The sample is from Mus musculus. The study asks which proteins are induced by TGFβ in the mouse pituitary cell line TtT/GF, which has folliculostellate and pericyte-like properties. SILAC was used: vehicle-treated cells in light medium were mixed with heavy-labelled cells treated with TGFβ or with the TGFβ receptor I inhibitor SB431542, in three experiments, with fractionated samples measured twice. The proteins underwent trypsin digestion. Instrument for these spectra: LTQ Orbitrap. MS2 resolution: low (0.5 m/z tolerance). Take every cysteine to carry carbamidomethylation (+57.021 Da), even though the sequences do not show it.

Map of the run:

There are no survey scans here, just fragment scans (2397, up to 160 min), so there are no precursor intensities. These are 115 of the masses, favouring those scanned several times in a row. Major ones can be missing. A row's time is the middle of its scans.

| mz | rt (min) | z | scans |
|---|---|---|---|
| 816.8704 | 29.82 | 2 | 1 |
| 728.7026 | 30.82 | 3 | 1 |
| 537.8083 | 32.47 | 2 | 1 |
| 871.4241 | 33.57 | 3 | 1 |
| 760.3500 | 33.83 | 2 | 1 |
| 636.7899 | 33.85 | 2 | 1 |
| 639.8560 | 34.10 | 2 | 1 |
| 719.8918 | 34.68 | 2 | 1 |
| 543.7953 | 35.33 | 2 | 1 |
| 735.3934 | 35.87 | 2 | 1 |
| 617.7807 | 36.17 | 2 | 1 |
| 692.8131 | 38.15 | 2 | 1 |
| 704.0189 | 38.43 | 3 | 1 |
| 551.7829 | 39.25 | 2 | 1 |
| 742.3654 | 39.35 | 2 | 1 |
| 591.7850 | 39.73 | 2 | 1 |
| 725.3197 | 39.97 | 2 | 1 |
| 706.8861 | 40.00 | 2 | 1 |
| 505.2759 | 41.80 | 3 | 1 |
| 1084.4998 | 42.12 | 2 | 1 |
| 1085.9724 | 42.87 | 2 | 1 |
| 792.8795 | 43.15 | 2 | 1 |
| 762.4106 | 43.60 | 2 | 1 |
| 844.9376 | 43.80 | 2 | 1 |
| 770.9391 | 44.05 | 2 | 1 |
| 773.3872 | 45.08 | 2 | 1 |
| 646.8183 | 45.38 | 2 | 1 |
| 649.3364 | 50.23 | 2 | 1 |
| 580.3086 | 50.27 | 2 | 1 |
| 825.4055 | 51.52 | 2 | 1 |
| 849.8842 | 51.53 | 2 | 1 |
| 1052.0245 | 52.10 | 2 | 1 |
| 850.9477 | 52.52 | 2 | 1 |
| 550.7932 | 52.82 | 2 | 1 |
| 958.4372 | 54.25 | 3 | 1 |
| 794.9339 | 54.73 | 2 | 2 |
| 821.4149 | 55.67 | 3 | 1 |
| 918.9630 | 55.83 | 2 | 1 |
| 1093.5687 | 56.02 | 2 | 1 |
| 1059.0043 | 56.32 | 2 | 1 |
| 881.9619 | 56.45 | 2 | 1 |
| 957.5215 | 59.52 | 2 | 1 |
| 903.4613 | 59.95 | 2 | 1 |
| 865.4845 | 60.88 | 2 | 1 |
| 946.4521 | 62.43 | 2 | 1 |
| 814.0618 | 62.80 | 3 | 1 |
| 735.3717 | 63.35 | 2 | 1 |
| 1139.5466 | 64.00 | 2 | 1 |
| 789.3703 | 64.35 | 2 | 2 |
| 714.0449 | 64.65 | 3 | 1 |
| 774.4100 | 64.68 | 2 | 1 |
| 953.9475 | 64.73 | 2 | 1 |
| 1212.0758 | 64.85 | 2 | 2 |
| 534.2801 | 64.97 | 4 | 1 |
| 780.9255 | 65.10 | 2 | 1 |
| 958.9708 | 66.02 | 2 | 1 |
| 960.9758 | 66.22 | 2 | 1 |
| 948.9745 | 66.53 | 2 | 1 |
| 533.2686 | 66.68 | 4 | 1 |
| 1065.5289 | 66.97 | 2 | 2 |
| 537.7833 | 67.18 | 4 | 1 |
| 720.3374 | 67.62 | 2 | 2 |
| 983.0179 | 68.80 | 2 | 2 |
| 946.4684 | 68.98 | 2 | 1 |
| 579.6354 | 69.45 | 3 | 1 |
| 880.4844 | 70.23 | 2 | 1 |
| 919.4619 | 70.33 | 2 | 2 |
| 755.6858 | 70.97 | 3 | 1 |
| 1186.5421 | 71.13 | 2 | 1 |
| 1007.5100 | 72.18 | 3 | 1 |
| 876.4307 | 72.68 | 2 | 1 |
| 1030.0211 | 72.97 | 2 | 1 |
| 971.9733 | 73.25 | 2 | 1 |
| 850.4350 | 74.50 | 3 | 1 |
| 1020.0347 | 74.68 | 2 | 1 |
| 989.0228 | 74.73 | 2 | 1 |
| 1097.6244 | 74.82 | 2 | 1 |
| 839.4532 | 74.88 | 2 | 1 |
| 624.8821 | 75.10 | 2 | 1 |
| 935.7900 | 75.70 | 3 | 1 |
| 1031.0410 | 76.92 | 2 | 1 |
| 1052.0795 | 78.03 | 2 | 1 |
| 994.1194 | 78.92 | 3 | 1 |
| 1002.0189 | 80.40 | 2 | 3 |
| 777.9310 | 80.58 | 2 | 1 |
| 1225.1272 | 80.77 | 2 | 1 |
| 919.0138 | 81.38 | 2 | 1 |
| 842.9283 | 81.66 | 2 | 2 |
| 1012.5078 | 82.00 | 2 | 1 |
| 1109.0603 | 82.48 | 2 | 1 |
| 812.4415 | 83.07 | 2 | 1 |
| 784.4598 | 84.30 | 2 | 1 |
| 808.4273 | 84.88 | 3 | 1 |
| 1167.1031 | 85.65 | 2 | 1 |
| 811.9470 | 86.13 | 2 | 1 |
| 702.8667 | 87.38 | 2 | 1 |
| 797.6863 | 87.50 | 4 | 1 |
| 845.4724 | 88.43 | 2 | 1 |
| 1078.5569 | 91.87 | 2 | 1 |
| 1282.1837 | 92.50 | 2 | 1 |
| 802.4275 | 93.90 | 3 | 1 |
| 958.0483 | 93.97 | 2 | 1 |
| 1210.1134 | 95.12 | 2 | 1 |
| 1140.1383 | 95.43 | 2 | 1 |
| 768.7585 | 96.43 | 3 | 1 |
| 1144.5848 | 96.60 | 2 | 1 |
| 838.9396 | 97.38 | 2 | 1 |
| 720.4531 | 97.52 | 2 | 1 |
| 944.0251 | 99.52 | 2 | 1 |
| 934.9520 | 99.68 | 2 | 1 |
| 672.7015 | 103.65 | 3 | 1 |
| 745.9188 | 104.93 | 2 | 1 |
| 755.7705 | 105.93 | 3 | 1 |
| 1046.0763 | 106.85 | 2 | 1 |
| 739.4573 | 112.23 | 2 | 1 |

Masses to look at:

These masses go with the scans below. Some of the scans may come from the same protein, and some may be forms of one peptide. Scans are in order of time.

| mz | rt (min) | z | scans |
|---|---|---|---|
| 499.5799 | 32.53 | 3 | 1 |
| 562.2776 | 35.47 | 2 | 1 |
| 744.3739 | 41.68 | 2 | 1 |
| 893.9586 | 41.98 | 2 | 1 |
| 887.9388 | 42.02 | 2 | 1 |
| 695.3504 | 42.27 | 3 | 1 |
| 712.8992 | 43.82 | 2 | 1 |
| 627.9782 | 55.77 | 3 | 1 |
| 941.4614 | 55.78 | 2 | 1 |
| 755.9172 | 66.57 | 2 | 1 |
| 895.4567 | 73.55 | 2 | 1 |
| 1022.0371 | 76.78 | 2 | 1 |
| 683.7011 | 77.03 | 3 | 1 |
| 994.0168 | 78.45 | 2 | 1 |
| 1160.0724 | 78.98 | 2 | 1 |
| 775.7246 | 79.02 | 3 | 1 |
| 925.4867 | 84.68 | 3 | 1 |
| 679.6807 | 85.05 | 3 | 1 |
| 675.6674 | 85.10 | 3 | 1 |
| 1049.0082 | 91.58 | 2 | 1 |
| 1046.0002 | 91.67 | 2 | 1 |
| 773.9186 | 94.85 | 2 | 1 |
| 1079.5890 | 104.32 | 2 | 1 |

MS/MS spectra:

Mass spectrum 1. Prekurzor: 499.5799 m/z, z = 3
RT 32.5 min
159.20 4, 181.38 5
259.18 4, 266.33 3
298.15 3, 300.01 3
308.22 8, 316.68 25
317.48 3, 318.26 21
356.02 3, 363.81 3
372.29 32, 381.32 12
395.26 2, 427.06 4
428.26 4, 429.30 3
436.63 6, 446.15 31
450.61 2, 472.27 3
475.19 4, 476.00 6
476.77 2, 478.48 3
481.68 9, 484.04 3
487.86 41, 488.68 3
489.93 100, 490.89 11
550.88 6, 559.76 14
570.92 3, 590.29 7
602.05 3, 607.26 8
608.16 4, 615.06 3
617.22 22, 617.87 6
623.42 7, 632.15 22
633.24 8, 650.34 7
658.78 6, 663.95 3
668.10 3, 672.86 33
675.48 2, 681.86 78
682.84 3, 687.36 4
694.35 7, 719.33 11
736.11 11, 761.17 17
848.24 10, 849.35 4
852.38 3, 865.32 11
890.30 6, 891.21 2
Fragment ions: y10(2+) at 681.86, y10-18(2+) at 672.86, y5-18(2+) at 372.29, y3 at 446.15, y4(2+) at 316.68, y9(2+) at 617.22, y4 at 632.15, y2 at 318.26, y5 at 761.17, y8(2+) at 559.76, y5(2+) at 381.32, b6 at 736.11, b7 at 865.32, b7-17 at 848.24, y4 isotope at 633.24, b5 at 607.26, b10(2+) at 658.78, y6 at 890.30, b5 isotope at 608.16, b7-17 isotope at 849.35, y6 isotope at 891.21
ID: K[Label:13C(6)]EDEVEEWQHR[Label:13C(6)]
Assignment confidence: near certain, 99%
Source protein: Ezrin (Ezr, P26040)

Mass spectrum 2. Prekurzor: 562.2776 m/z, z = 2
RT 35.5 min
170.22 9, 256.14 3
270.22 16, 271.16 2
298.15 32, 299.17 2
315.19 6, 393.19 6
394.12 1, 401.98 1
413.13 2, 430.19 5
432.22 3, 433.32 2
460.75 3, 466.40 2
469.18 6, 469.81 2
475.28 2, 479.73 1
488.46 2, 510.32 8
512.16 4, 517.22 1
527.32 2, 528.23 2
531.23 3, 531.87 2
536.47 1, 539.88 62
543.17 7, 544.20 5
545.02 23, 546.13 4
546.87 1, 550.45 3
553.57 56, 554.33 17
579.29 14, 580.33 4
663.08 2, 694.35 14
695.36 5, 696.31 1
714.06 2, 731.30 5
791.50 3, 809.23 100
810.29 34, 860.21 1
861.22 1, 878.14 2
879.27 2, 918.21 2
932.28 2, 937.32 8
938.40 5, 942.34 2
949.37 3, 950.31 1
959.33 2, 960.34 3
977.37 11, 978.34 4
Fragment ions: y7 at 809.23, prec-18(2+) at 553.57, y7 isotope at 810.29, b2-17 at 298.15, b4 at 545.02, y6 at 694.35, y5 at 579.29, b8 at 977.37, y8(2+) at 469.18, y3 at 393.19, b2 at 315.19, b3 at 430.19, b6 at 731.30, y6 isotope at 695.36, b4 isotope at 546.13, b8 isotope at 978.34, y5 isotope at 580.33, a8 at 949.37, b8-17 at 960.34, b3-17 at 413.13, b8-18 at 959.33, y3 isotope at 394.12
ID: WKDDGEFVK
Assignment confidence: near certain, 99%
Source protein: Retinoic acid early-inducible protein 1-alpha (Raet1a, O08602) (or a close relative)

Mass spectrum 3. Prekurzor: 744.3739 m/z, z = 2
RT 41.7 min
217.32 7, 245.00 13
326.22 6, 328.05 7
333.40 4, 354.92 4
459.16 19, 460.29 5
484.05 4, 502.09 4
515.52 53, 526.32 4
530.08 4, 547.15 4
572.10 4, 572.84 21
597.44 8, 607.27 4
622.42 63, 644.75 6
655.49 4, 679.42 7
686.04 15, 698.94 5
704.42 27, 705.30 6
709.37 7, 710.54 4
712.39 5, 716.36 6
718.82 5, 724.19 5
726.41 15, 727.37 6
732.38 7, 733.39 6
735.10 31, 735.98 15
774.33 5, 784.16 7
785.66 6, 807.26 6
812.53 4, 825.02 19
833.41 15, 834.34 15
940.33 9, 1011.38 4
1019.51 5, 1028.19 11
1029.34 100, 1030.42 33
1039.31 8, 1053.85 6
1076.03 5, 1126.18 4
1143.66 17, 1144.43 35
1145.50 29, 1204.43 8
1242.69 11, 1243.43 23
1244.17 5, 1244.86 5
Fragment ions: y9 at 1029.34, y11(2+) at 622.42, y9(2+) at 515.52, y10 at 1144.43, y9 isotope at 1030.42, prec-18(2+) at 735.10, y10 isotope at 1145.50, y6 at 704.42, y11 at 1243.43, y10(2+) at 572.84, b4 at 459.16, y7 at 833.41, b2 at 245.00, b11 at 1204.43, b7 at 784.16, b3-18 at 326.22, y6 isotope at 705.30, b4 isotope at 460.29, y5 at 607.27, y9-18 at 1011.38
ID: MIVDPVEPHGEMK[Label:13C(6)]
Assignment confidence: near certain, 99%
Source protein: Transcription intermediary factor 1-beta (Trim28, Q62318)

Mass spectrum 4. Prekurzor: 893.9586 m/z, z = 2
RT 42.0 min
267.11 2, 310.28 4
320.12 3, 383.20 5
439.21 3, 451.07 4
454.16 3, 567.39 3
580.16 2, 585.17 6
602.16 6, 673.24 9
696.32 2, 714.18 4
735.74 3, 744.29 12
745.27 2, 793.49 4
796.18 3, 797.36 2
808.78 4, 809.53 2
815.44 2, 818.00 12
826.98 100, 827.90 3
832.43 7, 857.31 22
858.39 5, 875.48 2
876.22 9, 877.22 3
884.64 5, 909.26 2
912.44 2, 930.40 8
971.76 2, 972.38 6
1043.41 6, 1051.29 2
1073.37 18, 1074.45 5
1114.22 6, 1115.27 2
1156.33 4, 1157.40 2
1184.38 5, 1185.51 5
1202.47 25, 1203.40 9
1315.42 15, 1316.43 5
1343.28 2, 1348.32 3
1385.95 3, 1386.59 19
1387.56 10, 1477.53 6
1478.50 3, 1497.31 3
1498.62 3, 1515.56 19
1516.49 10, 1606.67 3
Fragment ions: y14(2+) at 826.98, y10 at 1202.47, y7 at 857.31, y13 at 1515.56, y12 at 1386.59, y9 at 1073.37, y11 at 1315.42, y14-18(2+) at 818.00, y6 at 744.29, y12 isotope at 1387.56, y13 isotope at 1516.49, y10 isotope at 1203.40, y5 at 673.24, b8 at 930.40, b9 at 1043.41, y8 at 972.38, b13 at 1477.53, y4 at 602.16, y7 isotope at 858.39, b3-18 at 383.20, y11 isotope at 1316.43, b11 at 1185.51, y10-18 at 1184.38, y9 isotope at 1074.45, b6 at 714.18, y3 at 439.21, b14 at 1606.67, y13-17 at 1498.62, b13 isotope at 1478.50, b4-18 at 454.16, y6 isotope at 745.27, b8-18 at 912.44, b7 at 815.44, b6-18 at 696.32
ID: K[Label:13C(6)]HEAIETDIAAYEER[Label:13C(6)]
Assignment confidence: near certain, 99%
Source protein: Spectrin beta chain, non-erythrocytic 1 (Sptbn1, Q62261)

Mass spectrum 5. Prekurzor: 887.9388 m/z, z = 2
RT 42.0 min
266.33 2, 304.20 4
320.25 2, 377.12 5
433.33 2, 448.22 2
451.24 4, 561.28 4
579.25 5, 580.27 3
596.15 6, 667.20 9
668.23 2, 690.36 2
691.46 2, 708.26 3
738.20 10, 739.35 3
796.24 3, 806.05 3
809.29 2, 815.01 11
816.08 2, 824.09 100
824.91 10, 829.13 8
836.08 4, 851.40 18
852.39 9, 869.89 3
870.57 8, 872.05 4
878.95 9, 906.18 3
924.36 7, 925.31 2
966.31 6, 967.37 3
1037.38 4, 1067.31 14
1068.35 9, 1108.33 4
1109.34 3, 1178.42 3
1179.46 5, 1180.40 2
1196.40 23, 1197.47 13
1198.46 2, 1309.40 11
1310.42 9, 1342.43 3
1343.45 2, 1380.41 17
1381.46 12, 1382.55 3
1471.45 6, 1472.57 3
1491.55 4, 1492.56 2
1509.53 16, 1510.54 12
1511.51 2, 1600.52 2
Fragment ions: y14(2+) at 824.09, y10 at 1196.40, y7 at 851.40, y12 at 1380.41, y13 at 1509.53, y9 at 1067.31, y10 isotope at 1197.47, y12 isotope at 1381.46, y13 isotope at 1510.54, y14-18(2+) at 815.01, y11 at 1309.40, y6 at 738.20, y7 isotope at 852.39, prec-18(2+) at 878.95, y11 isotope at 1310.42, y9 isotope at 1068.35, y5 at 667.20, b8 at 924.36, y8 at 966.31, b13 at 1471.45, y4 at 596.15, b11 at 1179.46, b3-18 at 377.12, b5 at 579.25, b5-18 at 561.28, y13-18 at 1491.55, b10 at 1108.33, b9 at 1037.38, y8 isotope at 967.37, b13 isotope at 1472.57, y6 isotope at 739.35, b6 at 708.26, y10-18 at 1178.42, b10 isotope at 1109.34, b12 at 1342.43, b12 isotope at 1343.45, b8 isotope at 925.31, b11 isotope at 1180.40, y5 isotope at 668.23, b7 at 809.29, b6-18 at 690.36, b14 at 1600.52, b4-18 at 448.22
ID: KHEAIETDIAAYEER
Assignment confidence: near certain, 99%
Source protein: Spectrin beta chain, non-erythrocytic 1 (Sptbn1, Q62261)

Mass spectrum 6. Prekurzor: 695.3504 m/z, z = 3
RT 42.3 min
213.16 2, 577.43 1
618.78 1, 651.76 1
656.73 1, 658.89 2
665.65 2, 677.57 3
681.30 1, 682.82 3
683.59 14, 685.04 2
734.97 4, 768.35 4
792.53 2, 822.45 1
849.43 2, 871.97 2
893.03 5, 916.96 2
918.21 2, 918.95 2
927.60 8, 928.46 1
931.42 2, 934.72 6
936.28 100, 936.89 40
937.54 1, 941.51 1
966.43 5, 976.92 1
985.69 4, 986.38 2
Fragment ions: y17(2+) at 936.28, y17-18(2+) at 927.60, y16(2+) at 893.03, b18(2+) at 966.43, y13(2+) at 734.97, y18(2+) at 985.69, y7 at 768.35, y15(2+) at 849.43, b17(2+) at 916.96, b12(2+) at 658.89
ID: IVSSNDVGHDEYSTQSLVK[Label:13C(6)]
Assignment confidence: near certain, 99%
Source protein: Spectrin beta chain, non-erythrocytic 1 (Sptbn1, Q62261)

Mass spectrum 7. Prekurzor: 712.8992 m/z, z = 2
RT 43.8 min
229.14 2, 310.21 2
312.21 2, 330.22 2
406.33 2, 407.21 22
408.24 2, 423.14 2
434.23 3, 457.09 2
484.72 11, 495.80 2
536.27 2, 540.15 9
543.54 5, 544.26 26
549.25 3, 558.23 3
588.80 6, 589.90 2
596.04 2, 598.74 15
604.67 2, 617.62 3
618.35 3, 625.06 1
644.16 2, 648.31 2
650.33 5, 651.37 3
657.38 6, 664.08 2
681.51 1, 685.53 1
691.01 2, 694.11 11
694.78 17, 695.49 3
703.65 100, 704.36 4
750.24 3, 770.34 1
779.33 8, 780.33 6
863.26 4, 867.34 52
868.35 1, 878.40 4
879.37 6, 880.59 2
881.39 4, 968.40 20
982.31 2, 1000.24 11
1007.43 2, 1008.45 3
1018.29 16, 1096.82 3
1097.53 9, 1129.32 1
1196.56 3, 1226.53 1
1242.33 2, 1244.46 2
Fragment ions: prec-18(2+) at 703.65, y7 at 867.34, y4 at 544.26, y3 at 407.21, y8 at 968.40, b9 at 1018.29, y10(2+) at 598.74, y8(2+) at 484.72, b5-18 at 540.15, y9 at 1097.53, y5 at 657.38, b8-18 at 863.26, b8 at 881.39, y10 at 1196.56, b7-18 at 750.24, y7(2+) at 434.23, b5 at 558.23, b2 at 229.14, y11(2+) at 648.31, y3 isotope at 408.24, y7 isotope at 868.35
ID: EVVETPLLHPER[Label:13C(6)]
Assignment confidence: near certain, 99%
Source protein: 26S proteasome regulatory subunit 7 (Psmc2, P46471)

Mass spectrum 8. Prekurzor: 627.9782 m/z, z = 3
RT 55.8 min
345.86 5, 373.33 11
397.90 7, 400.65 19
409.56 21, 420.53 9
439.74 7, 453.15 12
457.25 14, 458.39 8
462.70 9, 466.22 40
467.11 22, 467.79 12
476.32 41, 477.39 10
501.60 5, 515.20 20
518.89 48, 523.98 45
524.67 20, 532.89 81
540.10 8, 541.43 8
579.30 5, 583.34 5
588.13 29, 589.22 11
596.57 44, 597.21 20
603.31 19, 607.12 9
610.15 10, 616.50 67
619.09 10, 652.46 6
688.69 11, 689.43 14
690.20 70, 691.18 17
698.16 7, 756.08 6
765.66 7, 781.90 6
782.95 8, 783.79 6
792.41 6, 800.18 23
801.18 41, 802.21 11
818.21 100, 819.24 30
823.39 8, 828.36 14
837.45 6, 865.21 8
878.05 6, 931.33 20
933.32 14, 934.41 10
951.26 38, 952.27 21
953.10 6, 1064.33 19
Fragment ions: y7 at 818.21, b9(2+) at 532.89, y6 at 690.20, b10(2+) at 596.57, b8(2+) at 476.32, y8(2+) at 466.22, b8 at 951.26, y7 isotope at 819.24, y7-18 at 800.18, b8 isotope at 952.27, y7(2+) at 409.56, y8 at 931.33, b9 at 1064.33, y5 at 603.31, y6 isotope at 691.18, b8-18 at 933.32, y3 at 373.33, b12-18(2+) at 688.69, b8-18 isotope at 934.41, b5 at 607.12, b15(2+) at 865.21, y14-18(2+) at 782.95, b7 at 823.39, a5 at 579.30
ID: WLHGLESQIQSDDYGK[Label:13C(6)]
Assignment confidence: near certain, 99%
Source protein: Spectrin beta chain, non-erythrocytic 1 (Sptbn1, Q62261)

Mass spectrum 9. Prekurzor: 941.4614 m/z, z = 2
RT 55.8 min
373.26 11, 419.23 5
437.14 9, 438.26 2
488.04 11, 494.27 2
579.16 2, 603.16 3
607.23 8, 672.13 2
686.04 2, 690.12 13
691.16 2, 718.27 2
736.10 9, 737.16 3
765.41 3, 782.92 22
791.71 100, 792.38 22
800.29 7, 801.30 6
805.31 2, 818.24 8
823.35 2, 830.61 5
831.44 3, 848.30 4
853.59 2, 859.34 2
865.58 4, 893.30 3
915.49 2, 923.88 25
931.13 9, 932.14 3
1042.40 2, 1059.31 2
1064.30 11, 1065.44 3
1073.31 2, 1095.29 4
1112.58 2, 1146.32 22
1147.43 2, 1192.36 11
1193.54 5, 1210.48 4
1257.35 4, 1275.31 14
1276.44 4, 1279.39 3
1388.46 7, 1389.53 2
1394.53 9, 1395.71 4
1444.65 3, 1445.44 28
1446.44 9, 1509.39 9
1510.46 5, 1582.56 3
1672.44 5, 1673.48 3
The same neutral mass as scan 8, at another charge and at about the same time. The peaks in common include scan 8's b5, b7, b9, y3, y5, y6, y7 and y8.
Fragment ions: y14(2+) at 791.71, y13 at 1445.44, y10 at 1146.32, y14-18(2+) at 782.92, y11 at 1275.31, y6 at 690.12, y3 at 373.26, b9 at 1064.30, y4 at 488.04, b10 at 1192.36, b13 at 1509.39, y13 isotope at 1446.44, y8 at 931.13, b3 at 437.14, b12 at 1394.53, b6 at 736.10, b5 at 607.23, y7 at 818.24, y12 at 1388.46, y7-18 at 800.29, b13 isotope at 1510.46, b10 isotope at 1193.54, b14 at 1672.44, y15(2+) at 848.30, b12 isotope at 1395.71, y11-18 at 1257.35, y11 isotope at 1276.44, b11 at 1279.39, b14 isotope at 1673.48, b6 isotope at 737.16, y5 at 603.16, b9 isotope at 1065.44, y14 at 1582.56, y8 isotope at 932.14, y9 at 1059.31, b7 at 823.35, b7-18 at 805.31, y9-17 at 1042.40, b4 at 494.27, y12 isotope at 1389.53, a5 at 579.16, y10 isotope at 1147.43, y6 isotope at 691.16, b3 isotope at 438.26, b6-18 at 718.27, y6-18 at 672.13
ID: WLHGLESQIQSDDYGK[Label:13C(6)]
Assignment confidence: near certain, 99%
Source protein: Spectrin beta chain, non-erythrocytic 1 (Sptbn1, Q62261)

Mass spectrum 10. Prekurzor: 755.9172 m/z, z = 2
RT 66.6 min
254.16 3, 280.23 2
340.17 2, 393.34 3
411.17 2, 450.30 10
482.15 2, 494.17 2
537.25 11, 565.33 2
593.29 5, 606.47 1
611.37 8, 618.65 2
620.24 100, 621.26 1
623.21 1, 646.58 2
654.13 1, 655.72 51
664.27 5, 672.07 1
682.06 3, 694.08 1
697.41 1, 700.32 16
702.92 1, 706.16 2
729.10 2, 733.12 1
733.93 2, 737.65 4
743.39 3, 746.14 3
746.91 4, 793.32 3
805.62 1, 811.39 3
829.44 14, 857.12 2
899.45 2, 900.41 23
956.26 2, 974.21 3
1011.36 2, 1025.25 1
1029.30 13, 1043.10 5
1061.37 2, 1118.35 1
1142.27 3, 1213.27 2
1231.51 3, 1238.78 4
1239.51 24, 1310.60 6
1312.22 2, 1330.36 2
Fragment ions: y11(2+) at 620.24, y12(2+) at 655.72, y11 at 1239.51, y8 at 900.41, y6 at 700.32, y7 at 829.44, y9 at 1029.30, y5 at 537.25, y4 at 450.30, y12 at 1310.60, b7-18 at 664.27, b6-18 at 593.29, prec-18(2+) at 746.91, b8-18 at 793.32, b12 at 1231.51, b3-18 at 254.16, b9 at 974.21, y3 at 393.34, b9-18 at 956.26, b5 at 482.15
ID: VTAPLEAEYSGLVR[Label:13C(6)]
Assignment confidence: near certain, 99%
Source protein: Integrin alpha-5 (Itga5, P11688)

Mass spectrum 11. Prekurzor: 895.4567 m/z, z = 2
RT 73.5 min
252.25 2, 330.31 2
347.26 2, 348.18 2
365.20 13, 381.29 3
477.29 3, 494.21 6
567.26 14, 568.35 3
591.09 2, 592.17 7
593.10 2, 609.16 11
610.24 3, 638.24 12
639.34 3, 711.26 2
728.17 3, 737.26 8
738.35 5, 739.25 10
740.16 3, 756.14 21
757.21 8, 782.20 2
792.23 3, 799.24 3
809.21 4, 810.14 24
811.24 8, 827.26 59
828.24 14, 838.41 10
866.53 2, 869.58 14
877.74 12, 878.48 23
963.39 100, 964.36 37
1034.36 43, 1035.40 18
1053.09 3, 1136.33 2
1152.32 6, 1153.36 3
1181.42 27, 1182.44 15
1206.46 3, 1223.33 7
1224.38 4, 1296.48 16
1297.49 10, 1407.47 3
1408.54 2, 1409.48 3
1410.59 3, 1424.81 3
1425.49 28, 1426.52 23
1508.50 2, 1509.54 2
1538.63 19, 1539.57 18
Fragment ions: y8 at 963.39, b7 at 827.26, y9 at 1034.36, y8 isotope at 964.36, y12 at 1425.49, y10 at 1181.42, b7-17 at 810.14, y12 isotope at 1426.52, b6 at 756.14, y13 at 1538.63, y13 isotope at 1539.57, y11 at 1296.48, y10 isotope at 1182.44, b7 isotope at 828.24, y4 at 567.26, b3 at 365.20, y5 at 638.24, b5 at 609.16, y14(2+) at 838.41, y11 isotope at 1297.49, b6-17 at 739.25, b7-17 isotope at 811.24, y6 at 737.26, b6 isotope at 757.21, b5-17 at 592.17, b11 at 1223.33, b10 at 1152.32, b4 at 494.21, b7-18 at 809.21, b11 isotope at 1224.38, b6-17 isotope at 740.16, b11-17 at 1206.46, a6 at 728.17, y3 at 381.29, y5 isotope at 639.34, b12 at 1409.48, b10 isotope at 1153.36, y12-18 at 1407.47, a7 at 799.24, y4 isotope at 568.35, b5 isotope at 610.24, b13 isotope at 1509.54, b3-17 at 348.18, b5-18 at 591.09, b13 at 1508.50, b5-17 isotope at 593.10
ID: NHIEDFAPEVAWVTR[Label:13C(6)]
Assignment confidence: near certain, 99%
Source protein: Bifunctional glutamate/proline--tRNA ligase (Eprs1, Q8CGC7)

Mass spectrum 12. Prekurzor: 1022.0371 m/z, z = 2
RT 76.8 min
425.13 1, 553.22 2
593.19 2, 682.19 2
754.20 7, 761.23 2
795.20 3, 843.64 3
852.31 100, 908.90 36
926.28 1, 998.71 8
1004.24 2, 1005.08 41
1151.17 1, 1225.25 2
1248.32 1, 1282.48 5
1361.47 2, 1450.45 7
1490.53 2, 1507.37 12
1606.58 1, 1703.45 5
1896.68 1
Fragment ions: y16(2+) at 852.31, y17(2+) at 908.90, y14 at 1507.37, y13 at 1450.45, y14(2+) at 754.20, y11 at 1282.48, y16 at 1703.45, y6 at 795.20, b6 at 593.19, b8 at 761.23, b14 at 1361.47, y5 at 682.19, y7 at 926.28, y3 at 425.13, y15 at 1606.58, b18 at 1896.68
ID: LILPVGPAGGNQMLEQYDK
Assignment confidence: near certain, 99%
Source protein: Protein-L-isoaspartate(D-aspartate) O-methyltransferase (Pcmt1, P23506)

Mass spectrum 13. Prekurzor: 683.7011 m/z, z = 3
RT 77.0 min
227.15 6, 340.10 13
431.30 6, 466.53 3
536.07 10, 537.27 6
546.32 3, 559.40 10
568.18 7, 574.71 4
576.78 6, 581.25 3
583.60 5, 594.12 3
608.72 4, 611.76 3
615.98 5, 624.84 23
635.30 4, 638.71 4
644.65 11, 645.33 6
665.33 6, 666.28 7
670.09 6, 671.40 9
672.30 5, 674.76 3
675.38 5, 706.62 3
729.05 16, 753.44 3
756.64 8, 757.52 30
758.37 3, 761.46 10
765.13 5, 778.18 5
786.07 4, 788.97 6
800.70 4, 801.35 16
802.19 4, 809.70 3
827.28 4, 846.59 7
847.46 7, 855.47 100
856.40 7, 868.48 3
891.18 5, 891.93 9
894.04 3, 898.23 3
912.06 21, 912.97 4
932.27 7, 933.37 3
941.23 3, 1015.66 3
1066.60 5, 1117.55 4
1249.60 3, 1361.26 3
Against scan 12, the neutral mass is about 6.02 Da heavier. Shared peaks include that scan's b8. Shifted by that mass, divided by the ion's charge: that scan's y3 to 431.30, y6 to 801.35, y7 to 932.27, y14(2+) to 757.52, y16(2+) to 855.47.
Fragment ions: y16(2+) at 855.47, y14(2+) at 757.52, b13(2+) at 624.84, y17(2+) at 912.06, y13(2+) at 729.05, y6 at 801.35, b3 at 340.10, y11(2+) at 644.65, b5 at 536.07, b8 at 761.46, b12(2+) or y4 at 559.40, b17(2+) at 891.93, y12-18(2+) or y5-17 at 671.40, y7 at 932.27, y3 at 431.30, b2 at 227.15, b12 at 1117.55, y6 isotope at 802.19, y7 isotope at 933.37
ID: LILPVGPAGGNQMLEQYDK[Label:13C(6)]
Assignment confidence: near certain, 99%
Source protein: Protein-L-isoaspartate(D-aspartate) O-methyltransferase (Pcmt1, P23506)

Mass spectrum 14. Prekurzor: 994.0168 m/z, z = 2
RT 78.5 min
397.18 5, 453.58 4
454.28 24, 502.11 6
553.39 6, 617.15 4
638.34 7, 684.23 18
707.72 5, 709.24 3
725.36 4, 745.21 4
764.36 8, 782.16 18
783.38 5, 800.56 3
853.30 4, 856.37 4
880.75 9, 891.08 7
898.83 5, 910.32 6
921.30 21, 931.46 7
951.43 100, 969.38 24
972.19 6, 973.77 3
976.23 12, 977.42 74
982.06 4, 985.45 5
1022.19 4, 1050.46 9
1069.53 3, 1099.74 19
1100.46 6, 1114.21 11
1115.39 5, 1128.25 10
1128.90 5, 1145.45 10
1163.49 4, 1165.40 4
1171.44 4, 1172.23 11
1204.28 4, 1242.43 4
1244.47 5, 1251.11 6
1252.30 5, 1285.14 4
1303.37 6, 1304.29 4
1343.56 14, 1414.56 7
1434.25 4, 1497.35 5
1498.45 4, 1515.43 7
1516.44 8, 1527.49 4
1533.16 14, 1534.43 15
Fragment ions: y4 at 454.28, y6 at 684.23, y12 at 1343.56, y14(2+) at 764.36, y13 at 1414.56, b13 at 1303.37, y13(2+) at 707.72, y7 at 783.38, y3 at 397.18, b8 at 745.21, b13 isotope at 1304.29, b9-17 at 856.37, y11 at 1242.43
ID: STASLLATQESDVMVGPFK[Label:13C(6)]
Assignment confidence: near certain, 99%
Source protein: PALM2-AKAP2 fusion protein (Pakap, O54931)

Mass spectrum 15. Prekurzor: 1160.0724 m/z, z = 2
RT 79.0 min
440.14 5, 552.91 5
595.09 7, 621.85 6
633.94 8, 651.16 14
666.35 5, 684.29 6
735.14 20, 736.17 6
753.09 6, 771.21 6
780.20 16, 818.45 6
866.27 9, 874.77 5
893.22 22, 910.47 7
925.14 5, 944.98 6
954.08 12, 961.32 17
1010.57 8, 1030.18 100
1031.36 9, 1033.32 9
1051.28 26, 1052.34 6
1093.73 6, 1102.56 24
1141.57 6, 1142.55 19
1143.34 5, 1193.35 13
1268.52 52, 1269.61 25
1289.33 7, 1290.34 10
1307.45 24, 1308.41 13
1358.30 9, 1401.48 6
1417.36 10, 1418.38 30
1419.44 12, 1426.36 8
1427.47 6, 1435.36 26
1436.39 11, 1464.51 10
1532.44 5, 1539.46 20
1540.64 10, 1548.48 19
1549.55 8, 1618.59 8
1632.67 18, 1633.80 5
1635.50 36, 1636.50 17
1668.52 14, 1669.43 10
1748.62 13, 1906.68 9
Fragment ions: y8 at 1030.18, y13 at 1635.50, y11-17 at 1418.38, y11 at 1435.36, y10 at 1307.45, y19(2+) at 1102.56, y7 at 893.22, b14 at 1539.46, y12 at 1548.48, y13 isotope at 1636.50, y6 at 780.20, b15 at 1668.52, y5 at 651.16, y9 at 1193.35, y14 at 1748.62, y10 isotope at 1308.41, y16(2+) at 954.08, y11-17 isotope at 1419.44, y11 isotope at 1436.39, b14 isotope at 1540.64, y11-18 at 1417.36, y10-17 at 1290.34, b15 isotope at 1669.43, y8 isotope at 1031.36, b9-18 at 866.27, y16 at 1906.68, b13 at 1426.36, y5-17 at 633.94, y13-17 at 1618.59, y17(2+) at 1010.57, y12 isotope at 1549.55, y15(2+) at 910.47, b8 at 771.21, b13 isotope at 1427.47, b7 at 684.29, y13(2+) at 818.45, b8-18 at 753.09, y16-18(2+) at 944.98, b7-18 at 666.35, b6-18 at 552.91, y14(2+) at 874.77
ID: DALLSALSIQNYHLECNETK
Assignment confidence: near certain, 99%
Source protein: Spectrin beta chain, non-erythrocytic 1 (Sptbn1, Q62261)

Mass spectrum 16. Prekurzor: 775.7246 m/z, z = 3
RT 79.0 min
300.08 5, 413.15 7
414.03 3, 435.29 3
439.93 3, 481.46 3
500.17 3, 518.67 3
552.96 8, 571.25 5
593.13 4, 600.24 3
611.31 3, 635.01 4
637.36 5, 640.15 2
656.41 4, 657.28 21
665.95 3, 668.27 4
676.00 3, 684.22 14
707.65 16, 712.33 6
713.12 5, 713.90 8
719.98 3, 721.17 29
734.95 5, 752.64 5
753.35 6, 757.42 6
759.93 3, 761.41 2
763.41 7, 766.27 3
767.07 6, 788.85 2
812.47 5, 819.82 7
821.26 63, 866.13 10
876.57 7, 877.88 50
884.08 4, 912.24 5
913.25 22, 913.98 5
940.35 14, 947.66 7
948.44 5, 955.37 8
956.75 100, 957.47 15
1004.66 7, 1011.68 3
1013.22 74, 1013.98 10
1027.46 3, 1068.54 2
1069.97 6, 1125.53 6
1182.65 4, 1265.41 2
Compared with scan 15, the neutral mass is about 6.02 Da heavier. The peaks in common include that scan's b7. Shifted by that mass, divided by the ion's charge: that scan's y5 to 657.28, y13(2+) to 821.26, y14(2+) to 877.88, y15(2+) to 913.25, y16(2+) to 956.75.
Fragment ions: y16(2+) at 956.75, y17(2+) at 1013.22, y13(2+) at 821.26, y14(2+) at 877.88, y11(2+) at 721.17, y15(2+) at 913.25, y5 at 657.28, y18-18(3+) at 707.65, b7 at 684.22, b4 at 413.15, y18(2+) at 1069.97, b8-18 at 753.35, b3 at 300.08, b6 at 571.25, b5 at 500.17
ID: DALLSALSIQNYHLECNETK[Label:13C(6)]
Assignment confidence: near certain, 99%
Source protein: Spectrin beta chain, non-erythrocytic 1 (Sptbn1, Q62261)

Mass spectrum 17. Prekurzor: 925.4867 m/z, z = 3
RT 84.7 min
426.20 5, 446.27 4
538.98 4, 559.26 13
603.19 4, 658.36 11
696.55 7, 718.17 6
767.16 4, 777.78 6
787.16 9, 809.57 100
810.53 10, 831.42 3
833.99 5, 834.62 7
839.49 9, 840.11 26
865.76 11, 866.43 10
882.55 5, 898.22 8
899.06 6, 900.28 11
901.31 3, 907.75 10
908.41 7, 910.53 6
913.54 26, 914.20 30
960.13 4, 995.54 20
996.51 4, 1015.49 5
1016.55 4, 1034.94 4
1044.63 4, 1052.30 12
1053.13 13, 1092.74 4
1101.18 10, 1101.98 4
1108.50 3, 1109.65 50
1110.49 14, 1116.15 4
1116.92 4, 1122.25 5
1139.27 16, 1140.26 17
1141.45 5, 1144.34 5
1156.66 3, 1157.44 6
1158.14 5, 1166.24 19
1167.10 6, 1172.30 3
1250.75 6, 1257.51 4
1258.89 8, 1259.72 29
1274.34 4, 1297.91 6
Fragment ions: y13(2+) at 809.57, y18(2+) at 1109.65, y16(2+) at 995.54, y19(2+) at 1166.24, b9-17 at 1140.26, b9-18 at 1139.27, y4 at 559.26, y17(2+) at 1052.30, y5 at 658.36, y7 at 900.28, y14(2+) at 866.43, y6 at 787.16, y20(2+) at 1258.89, b7-18 at 898.22, b9 at 1157.44, y8 at 1015.49, b9-17 isotope at 1141.45, y9 at 1144.34, y3 at 446.27, b6-18 at 767.16, y10 at 1257.51, y7 isotope at 901.31, b18(2+) at 1108.50
ID: EQWLNNMQIPEK[Label:13C(6)]LEDLEVIQHR[Label:13C(6)]
Assignment confidence: near certain, 99%
Source protein: Spectrin beta chain, non-erythrocytic 1 (Sptbn1, Q62261)

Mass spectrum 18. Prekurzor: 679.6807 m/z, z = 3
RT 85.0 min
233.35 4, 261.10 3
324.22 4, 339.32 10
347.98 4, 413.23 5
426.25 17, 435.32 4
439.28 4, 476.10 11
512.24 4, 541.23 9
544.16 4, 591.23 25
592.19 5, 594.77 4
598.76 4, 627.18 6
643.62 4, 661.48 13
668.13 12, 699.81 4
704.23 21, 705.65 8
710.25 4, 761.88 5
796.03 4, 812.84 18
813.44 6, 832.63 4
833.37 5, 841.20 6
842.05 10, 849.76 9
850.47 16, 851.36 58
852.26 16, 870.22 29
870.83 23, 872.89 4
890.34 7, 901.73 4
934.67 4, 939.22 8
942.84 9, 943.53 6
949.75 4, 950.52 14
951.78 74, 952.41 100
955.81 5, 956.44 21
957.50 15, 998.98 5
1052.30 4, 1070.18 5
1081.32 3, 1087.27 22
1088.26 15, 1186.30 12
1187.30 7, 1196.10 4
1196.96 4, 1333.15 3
Fragment ions: y15(2+) at 952.41, y6 at 851.36, y14(2+) at 870.22, y4 at 591.23, b9 at 1087.27, y5 at 704.23, b8 at 956.44, y13(2+) at 812.84, y6(2+) at 426.25, y6 isotope at 852.26, b9 isotope at 1088.26, b8 isotope at 957.50, y7 at 950.52, b10 at 1186.30, y3 at 476.10, y2 at 339.32, b14(2+) at 849.76, b15(2+) or y15-18(2+) at 942.84, y8(2+) at 541.23, y11(2+) at 705.65, b10 isotope at 1187.30, b5 at 627.18, b3 at 413.23, y6-18 at 833.37, y4 isotope at 592.19, b6-18 at 710.25, b4 at 512.24, y9(2+) at 598.76, b9(2+) at 544.16, y8 at 1081.32
ID: K[Label:13C(6)]YDVDTLDMVFLDHWK[Label:13C(6)]
Assignment confidence: near certain, 99%
Source protein: Catechol O-methyltransferase (Comt, O88587)

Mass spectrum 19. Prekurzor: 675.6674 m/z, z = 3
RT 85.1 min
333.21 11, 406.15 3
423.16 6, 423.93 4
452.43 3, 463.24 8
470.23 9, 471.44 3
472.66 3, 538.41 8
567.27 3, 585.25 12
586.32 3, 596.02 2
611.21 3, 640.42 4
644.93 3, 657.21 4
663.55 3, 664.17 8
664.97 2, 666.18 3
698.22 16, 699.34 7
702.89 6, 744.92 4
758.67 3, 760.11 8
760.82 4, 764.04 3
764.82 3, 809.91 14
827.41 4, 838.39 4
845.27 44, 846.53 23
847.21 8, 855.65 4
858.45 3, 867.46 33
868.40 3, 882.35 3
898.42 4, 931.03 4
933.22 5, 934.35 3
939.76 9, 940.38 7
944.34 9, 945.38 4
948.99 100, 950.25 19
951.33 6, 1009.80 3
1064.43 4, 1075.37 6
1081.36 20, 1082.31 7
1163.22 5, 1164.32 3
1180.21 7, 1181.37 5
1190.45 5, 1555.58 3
Fragment ions: y15(2+) at 948.99, y6 at 845.27, y14(2+) at 867.46, b14(2+) at 846.53, b9 at 1081.36, b8 at 950.25, y5 at 698.22, y13(2+) at 809.91, y4 at 585.25, y2 at 333.21, y3 at 470.23, y7 at 944.34, b15(2+) or y15-18(2+) at 939.76, y8(2+) at 538.41, b11(2+) at 664.17, b9 isotope at 1082.31, y5 isotope at 699.34, y6(2+) at 423.16, y11(2+) at 702.89, b8 isotope at 951.33, y8 at 1075.37, y9 at 1190.45, y7 isotope at 945.38, b13 at 1555.58, y4 isotope at 586.32
ID: KYDVDTLDMVFLDHWK
Assignment confidence: near certain, 99%
Source protein: Catechol O-methyltransferase (Comt, O88587)

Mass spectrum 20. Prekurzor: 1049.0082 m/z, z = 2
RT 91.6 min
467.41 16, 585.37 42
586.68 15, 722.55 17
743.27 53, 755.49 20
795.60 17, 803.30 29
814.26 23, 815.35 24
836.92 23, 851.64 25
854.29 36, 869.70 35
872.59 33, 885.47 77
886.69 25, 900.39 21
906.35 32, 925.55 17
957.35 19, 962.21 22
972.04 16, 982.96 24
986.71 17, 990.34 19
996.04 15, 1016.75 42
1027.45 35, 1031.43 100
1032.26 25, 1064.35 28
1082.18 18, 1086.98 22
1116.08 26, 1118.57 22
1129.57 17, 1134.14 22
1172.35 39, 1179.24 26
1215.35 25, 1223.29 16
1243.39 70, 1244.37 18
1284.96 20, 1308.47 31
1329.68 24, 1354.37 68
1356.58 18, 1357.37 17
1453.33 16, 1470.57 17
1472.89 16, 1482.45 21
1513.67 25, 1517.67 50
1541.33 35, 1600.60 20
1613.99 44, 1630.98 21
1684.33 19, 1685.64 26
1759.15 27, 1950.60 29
Fragment ions: y8 at 885.47, b13 at 1354.37, y6 at 743.27, b14 at 1517.67, y14 at 1613.99, y9 at 1016.75, y11 at 1308.47, b10-17 at 1064.35, y7 at 814.26, b9-18 at 900.39, y4 or b5-17 at 467.41
ID: VNAQAAAYEYMAAYIENAK[Label:13C(6)]
Assignment confidence: near certain, 99%
Source protein: COP9 signalosome complex subunit 5 (Cops5, O35864)

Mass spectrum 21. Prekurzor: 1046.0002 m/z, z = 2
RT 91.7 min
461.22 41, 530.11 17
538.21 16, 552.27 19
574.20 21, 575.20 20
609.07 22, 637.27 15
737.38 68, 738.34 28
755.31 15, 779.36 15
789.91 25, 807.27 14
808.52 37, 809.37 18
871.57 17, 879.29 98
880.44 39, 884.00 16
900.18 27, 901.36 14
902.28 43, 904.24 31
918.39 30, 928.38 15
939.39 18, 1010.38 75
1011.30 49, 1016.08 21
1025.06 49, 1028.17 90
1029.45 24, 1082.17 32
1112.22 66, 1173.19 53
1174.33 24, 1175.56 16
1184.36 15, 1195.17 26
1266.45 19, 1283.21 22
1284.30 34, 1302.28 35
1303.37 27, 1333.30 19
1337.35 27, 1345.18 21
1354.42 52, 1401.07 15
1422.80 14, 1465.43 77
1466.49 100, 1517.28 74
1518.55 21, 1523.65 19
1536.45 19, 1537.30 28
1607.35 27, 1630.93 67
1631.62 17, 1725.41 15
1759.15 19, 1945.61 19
Relative to scan 20, the neutral mass is about 6.02 Da lighter. The peaks in common include scan 20's b13. Shifted by that mass: that scan's y6 to 737.38, y7 to 808.52, y8 to 879.29, y9 to 1010.38, y11 to 1302.28.
Fragment ions: y8 at 879.29, y12 at 1465.43, y9 at 1010.38, y6 at 737.38, y10 at 1173.19, b13 at 1354.42, y9 isotope at 1011.30, y4 at 461.22, y8 isotope at 880.44, y7 at 808.52, y11 at 1302.28, y16(2+) at 904.24, b9 at 918.39, y6 isotope at 738.34, y11 isotope at 1303.37, b13-17 at 1337.35, b9-18 at 900.18, y10 isotope at 1174.33, b7-17 at 609.07, b12 at 1283.21, y5 at 574.20, y13-18 at 1518.55, y13 at 1536.45, b12-17 at 1266.45, y7 isotope at 809.37, y17(2+) at 939.39, b6-17 at 538.21, a11 at 1184.36
ID: VNAQAAAYEYMAAYIENAK
Assignment confidence: near certain, 99%
Source protein: COP9 signalosome complex subunit 5 (Cops5, O35864)

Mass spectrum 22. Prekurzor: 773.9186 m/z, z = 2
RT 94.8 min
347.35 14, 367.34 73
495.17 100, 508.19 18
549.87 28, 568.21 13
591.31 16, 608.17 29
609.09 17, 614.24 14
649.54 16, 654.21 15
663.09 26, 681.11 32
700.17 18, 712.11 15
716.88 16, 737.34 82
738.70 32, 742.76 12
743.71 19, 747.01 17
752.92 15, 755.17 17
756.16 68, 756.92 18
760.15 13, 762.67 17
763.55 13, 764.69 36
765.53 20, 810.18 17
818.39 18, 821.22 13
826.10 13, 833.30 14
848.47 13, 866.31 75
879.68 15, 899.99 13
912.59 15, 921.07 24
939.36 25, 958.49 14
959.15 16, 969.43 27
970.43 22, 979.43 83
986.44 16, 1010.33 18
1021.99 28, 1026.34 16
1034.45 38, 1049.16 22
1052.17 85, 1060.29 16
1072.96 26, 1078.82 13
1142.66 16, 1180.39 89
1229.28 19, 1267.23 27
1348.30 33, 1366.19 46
Fragment ions: y4 at 495.17, b10 at 1180.39, b9 at 1052.17, y8 at 979.43, y6 at 737.34, y7 at 866.31, y3 at 367.34, b9-18 at 1034.45, prec-18(2+) at 764.69, b6 at 681.11, y5 at 608.17, b8 at 939.36, b7 at 810.18, y9 at 1142.66, b5 at 568.21
ID: GFLSYLEEIQSVR[Label:13C(6)]
Assignment confidence: near certain, 99%
Source protein: Tyrosine-protein phosphatase non-receptor type 21 (Ptpn21, Q62136) (or a close relative)

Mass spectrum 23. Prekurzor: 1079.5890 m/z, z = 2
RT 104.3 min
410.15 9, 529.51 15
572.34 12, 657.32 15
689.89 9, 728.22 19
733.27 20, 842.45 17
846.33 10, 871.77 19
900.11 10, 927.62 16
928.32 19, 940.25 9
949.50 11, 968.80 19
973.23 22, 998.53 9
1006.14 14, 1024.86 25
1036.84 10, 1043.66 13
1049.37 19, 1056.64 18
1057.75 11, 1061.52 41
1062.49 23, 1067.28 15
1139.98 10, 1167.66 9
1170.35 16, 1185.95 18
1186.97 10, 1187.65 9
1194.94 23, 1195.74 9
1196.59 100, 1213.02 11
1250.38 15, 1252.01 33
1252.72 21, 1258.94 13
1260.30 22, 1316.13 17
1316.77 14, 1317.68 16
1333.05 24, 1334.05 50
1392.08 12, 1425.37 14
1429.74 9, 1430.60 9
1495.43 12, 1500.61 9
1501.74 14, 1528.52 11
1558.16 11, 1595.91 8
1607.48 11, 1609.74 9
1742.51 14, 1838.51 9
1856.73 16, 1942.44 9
Fragment ions: y7 at 728.22, y10 at 1056.64, b8 at 842.45, y9 at 927.62, y6 at 657.32, y5 at 529.51, b14 at 1501.74, y12 at 1316.77, y10 isotope at 1057.75, b13 at 1430.60, y13 at 1429.74, y14 at 1500.61, y11-18 at 1167.66
ID: ILLCTGAIMEEQAAQLLGVK
Assignment confidence: near certain, 99%
Source protein: EEF1A lysine methyltransferase 1 (Eef1akmt1, Q9CY45)

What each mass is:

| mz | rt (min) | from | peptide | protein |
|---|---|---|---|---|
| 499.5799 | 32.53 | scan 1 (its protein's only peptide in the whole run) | K[Label:13C(6)]EDEVEEWQHR[Label:13C(6)] | Ezr (rests on one peptide) |
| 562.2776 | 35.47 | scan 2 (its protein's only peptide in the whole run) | WKDDGEFVK | Raet1a (or a close relative) (rests on one peptide) |
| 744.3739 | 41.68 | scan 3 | MIVDPVEPHGEMK[Label:13C(6)] | Trim28 |
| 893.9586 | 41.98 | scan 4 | K[Label:13C(6)]HEAIETDIAAYEER[Label:13C(6)] | Sptbn1 |
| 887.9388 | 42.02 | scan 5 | KHEAIETDIAAYEER | Sptbn1 |
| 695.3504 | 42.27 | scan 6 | IVSSNDVGHDEYSTQSLVK[Label:13C(6)] | Sptbn1 |
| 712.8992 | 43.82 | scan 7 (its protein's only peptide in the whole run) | EVVETPLLHPER[Label:13C(6)] | Psmc2 (rests on one peptide) |
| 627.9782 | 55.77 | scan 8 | WLHGLESQIQSDDYGK[Label:13C(6)] | Sptbn1 |
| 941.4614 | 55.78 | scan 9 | WLHGLESQIQSDDYGK[Label:13C(6)] | Sptbn1 |
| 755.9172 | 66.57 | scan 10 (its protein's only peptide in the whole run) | VTAPLEAEYSGLVR[Label:13C(6)] | Itga5 (rests on one peptide) |
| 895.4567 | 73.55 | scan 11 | NHIEDFAPEVAWVTR[Label:13C(6)] | Eprs1 |
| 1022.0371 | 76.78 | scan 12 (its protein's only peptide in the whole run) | LILPVGPAGGNQMLEQYDK | Pcmt1 (rests on one peptide) |
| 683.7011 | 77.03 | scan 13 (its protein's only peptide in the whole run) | LILPVGPAGGNQMLEQYDK[Label:13C(6)] | Pcmt1 (rests on one peptide) |
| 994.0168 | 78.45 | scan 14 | STASLLATQESDVMVGPFK[Label:13C(6)] | Pakap |
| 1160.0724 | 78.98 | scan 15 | DALLSALSIQNYHLECNETK | Sptbn1 |
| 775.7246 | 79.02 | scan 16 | DALLSALSIQNYHLECNETK[Label:13C(6)] | Sptbn1 |
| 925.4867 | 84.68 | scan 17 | EQWLNNMQIPEK[Label:13C(6)]LEDLEVIQHR[Label:13C(6)] | Sptbn1 |
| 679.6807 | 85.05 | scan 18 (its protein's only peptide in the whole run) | K[Label:13C(6)]YDVDTLDMVFLDHWK[Label:13C(6)] | Comt (rests on one peptide) |
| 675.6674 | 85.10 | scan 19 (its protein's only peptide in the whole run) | KYDVDTLDMVFLDHWK | Comt (rests on one peptide) |
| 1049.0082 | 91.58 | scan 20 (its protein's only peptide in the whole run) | VNAQAAAYEYMAAYIENAK[Label:13C(6)] | Cops5 (rests on one peptide) |
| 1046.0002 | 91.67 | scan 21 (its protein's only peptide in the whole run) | VNAQAAAYEYMAAYIENAK | Cops5 (rests on one peptide) |
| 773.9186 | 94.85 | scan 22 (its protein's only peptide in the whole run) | GFLSYLEEIQSVR[Label:13C(6)] | Ptpn21 (or a close relative) (rests on one peptide) |
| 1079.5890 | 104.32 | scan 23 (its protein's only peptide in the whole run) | ILLCTGAIMEEQAAQLLGVK | Eef1akmt1 (rests on one peptide) |

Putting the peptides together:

- Scans 4, 5, 6, 8, 9, 15, 16 and 17: 5 peptides of Spectrin beta chain, non-erythrocytic 1 (Sptbn1, Q62261). These scans cover residues 463-477, 766-784, 869-890, 949-968 and 1395-1410 of its 2363 residues.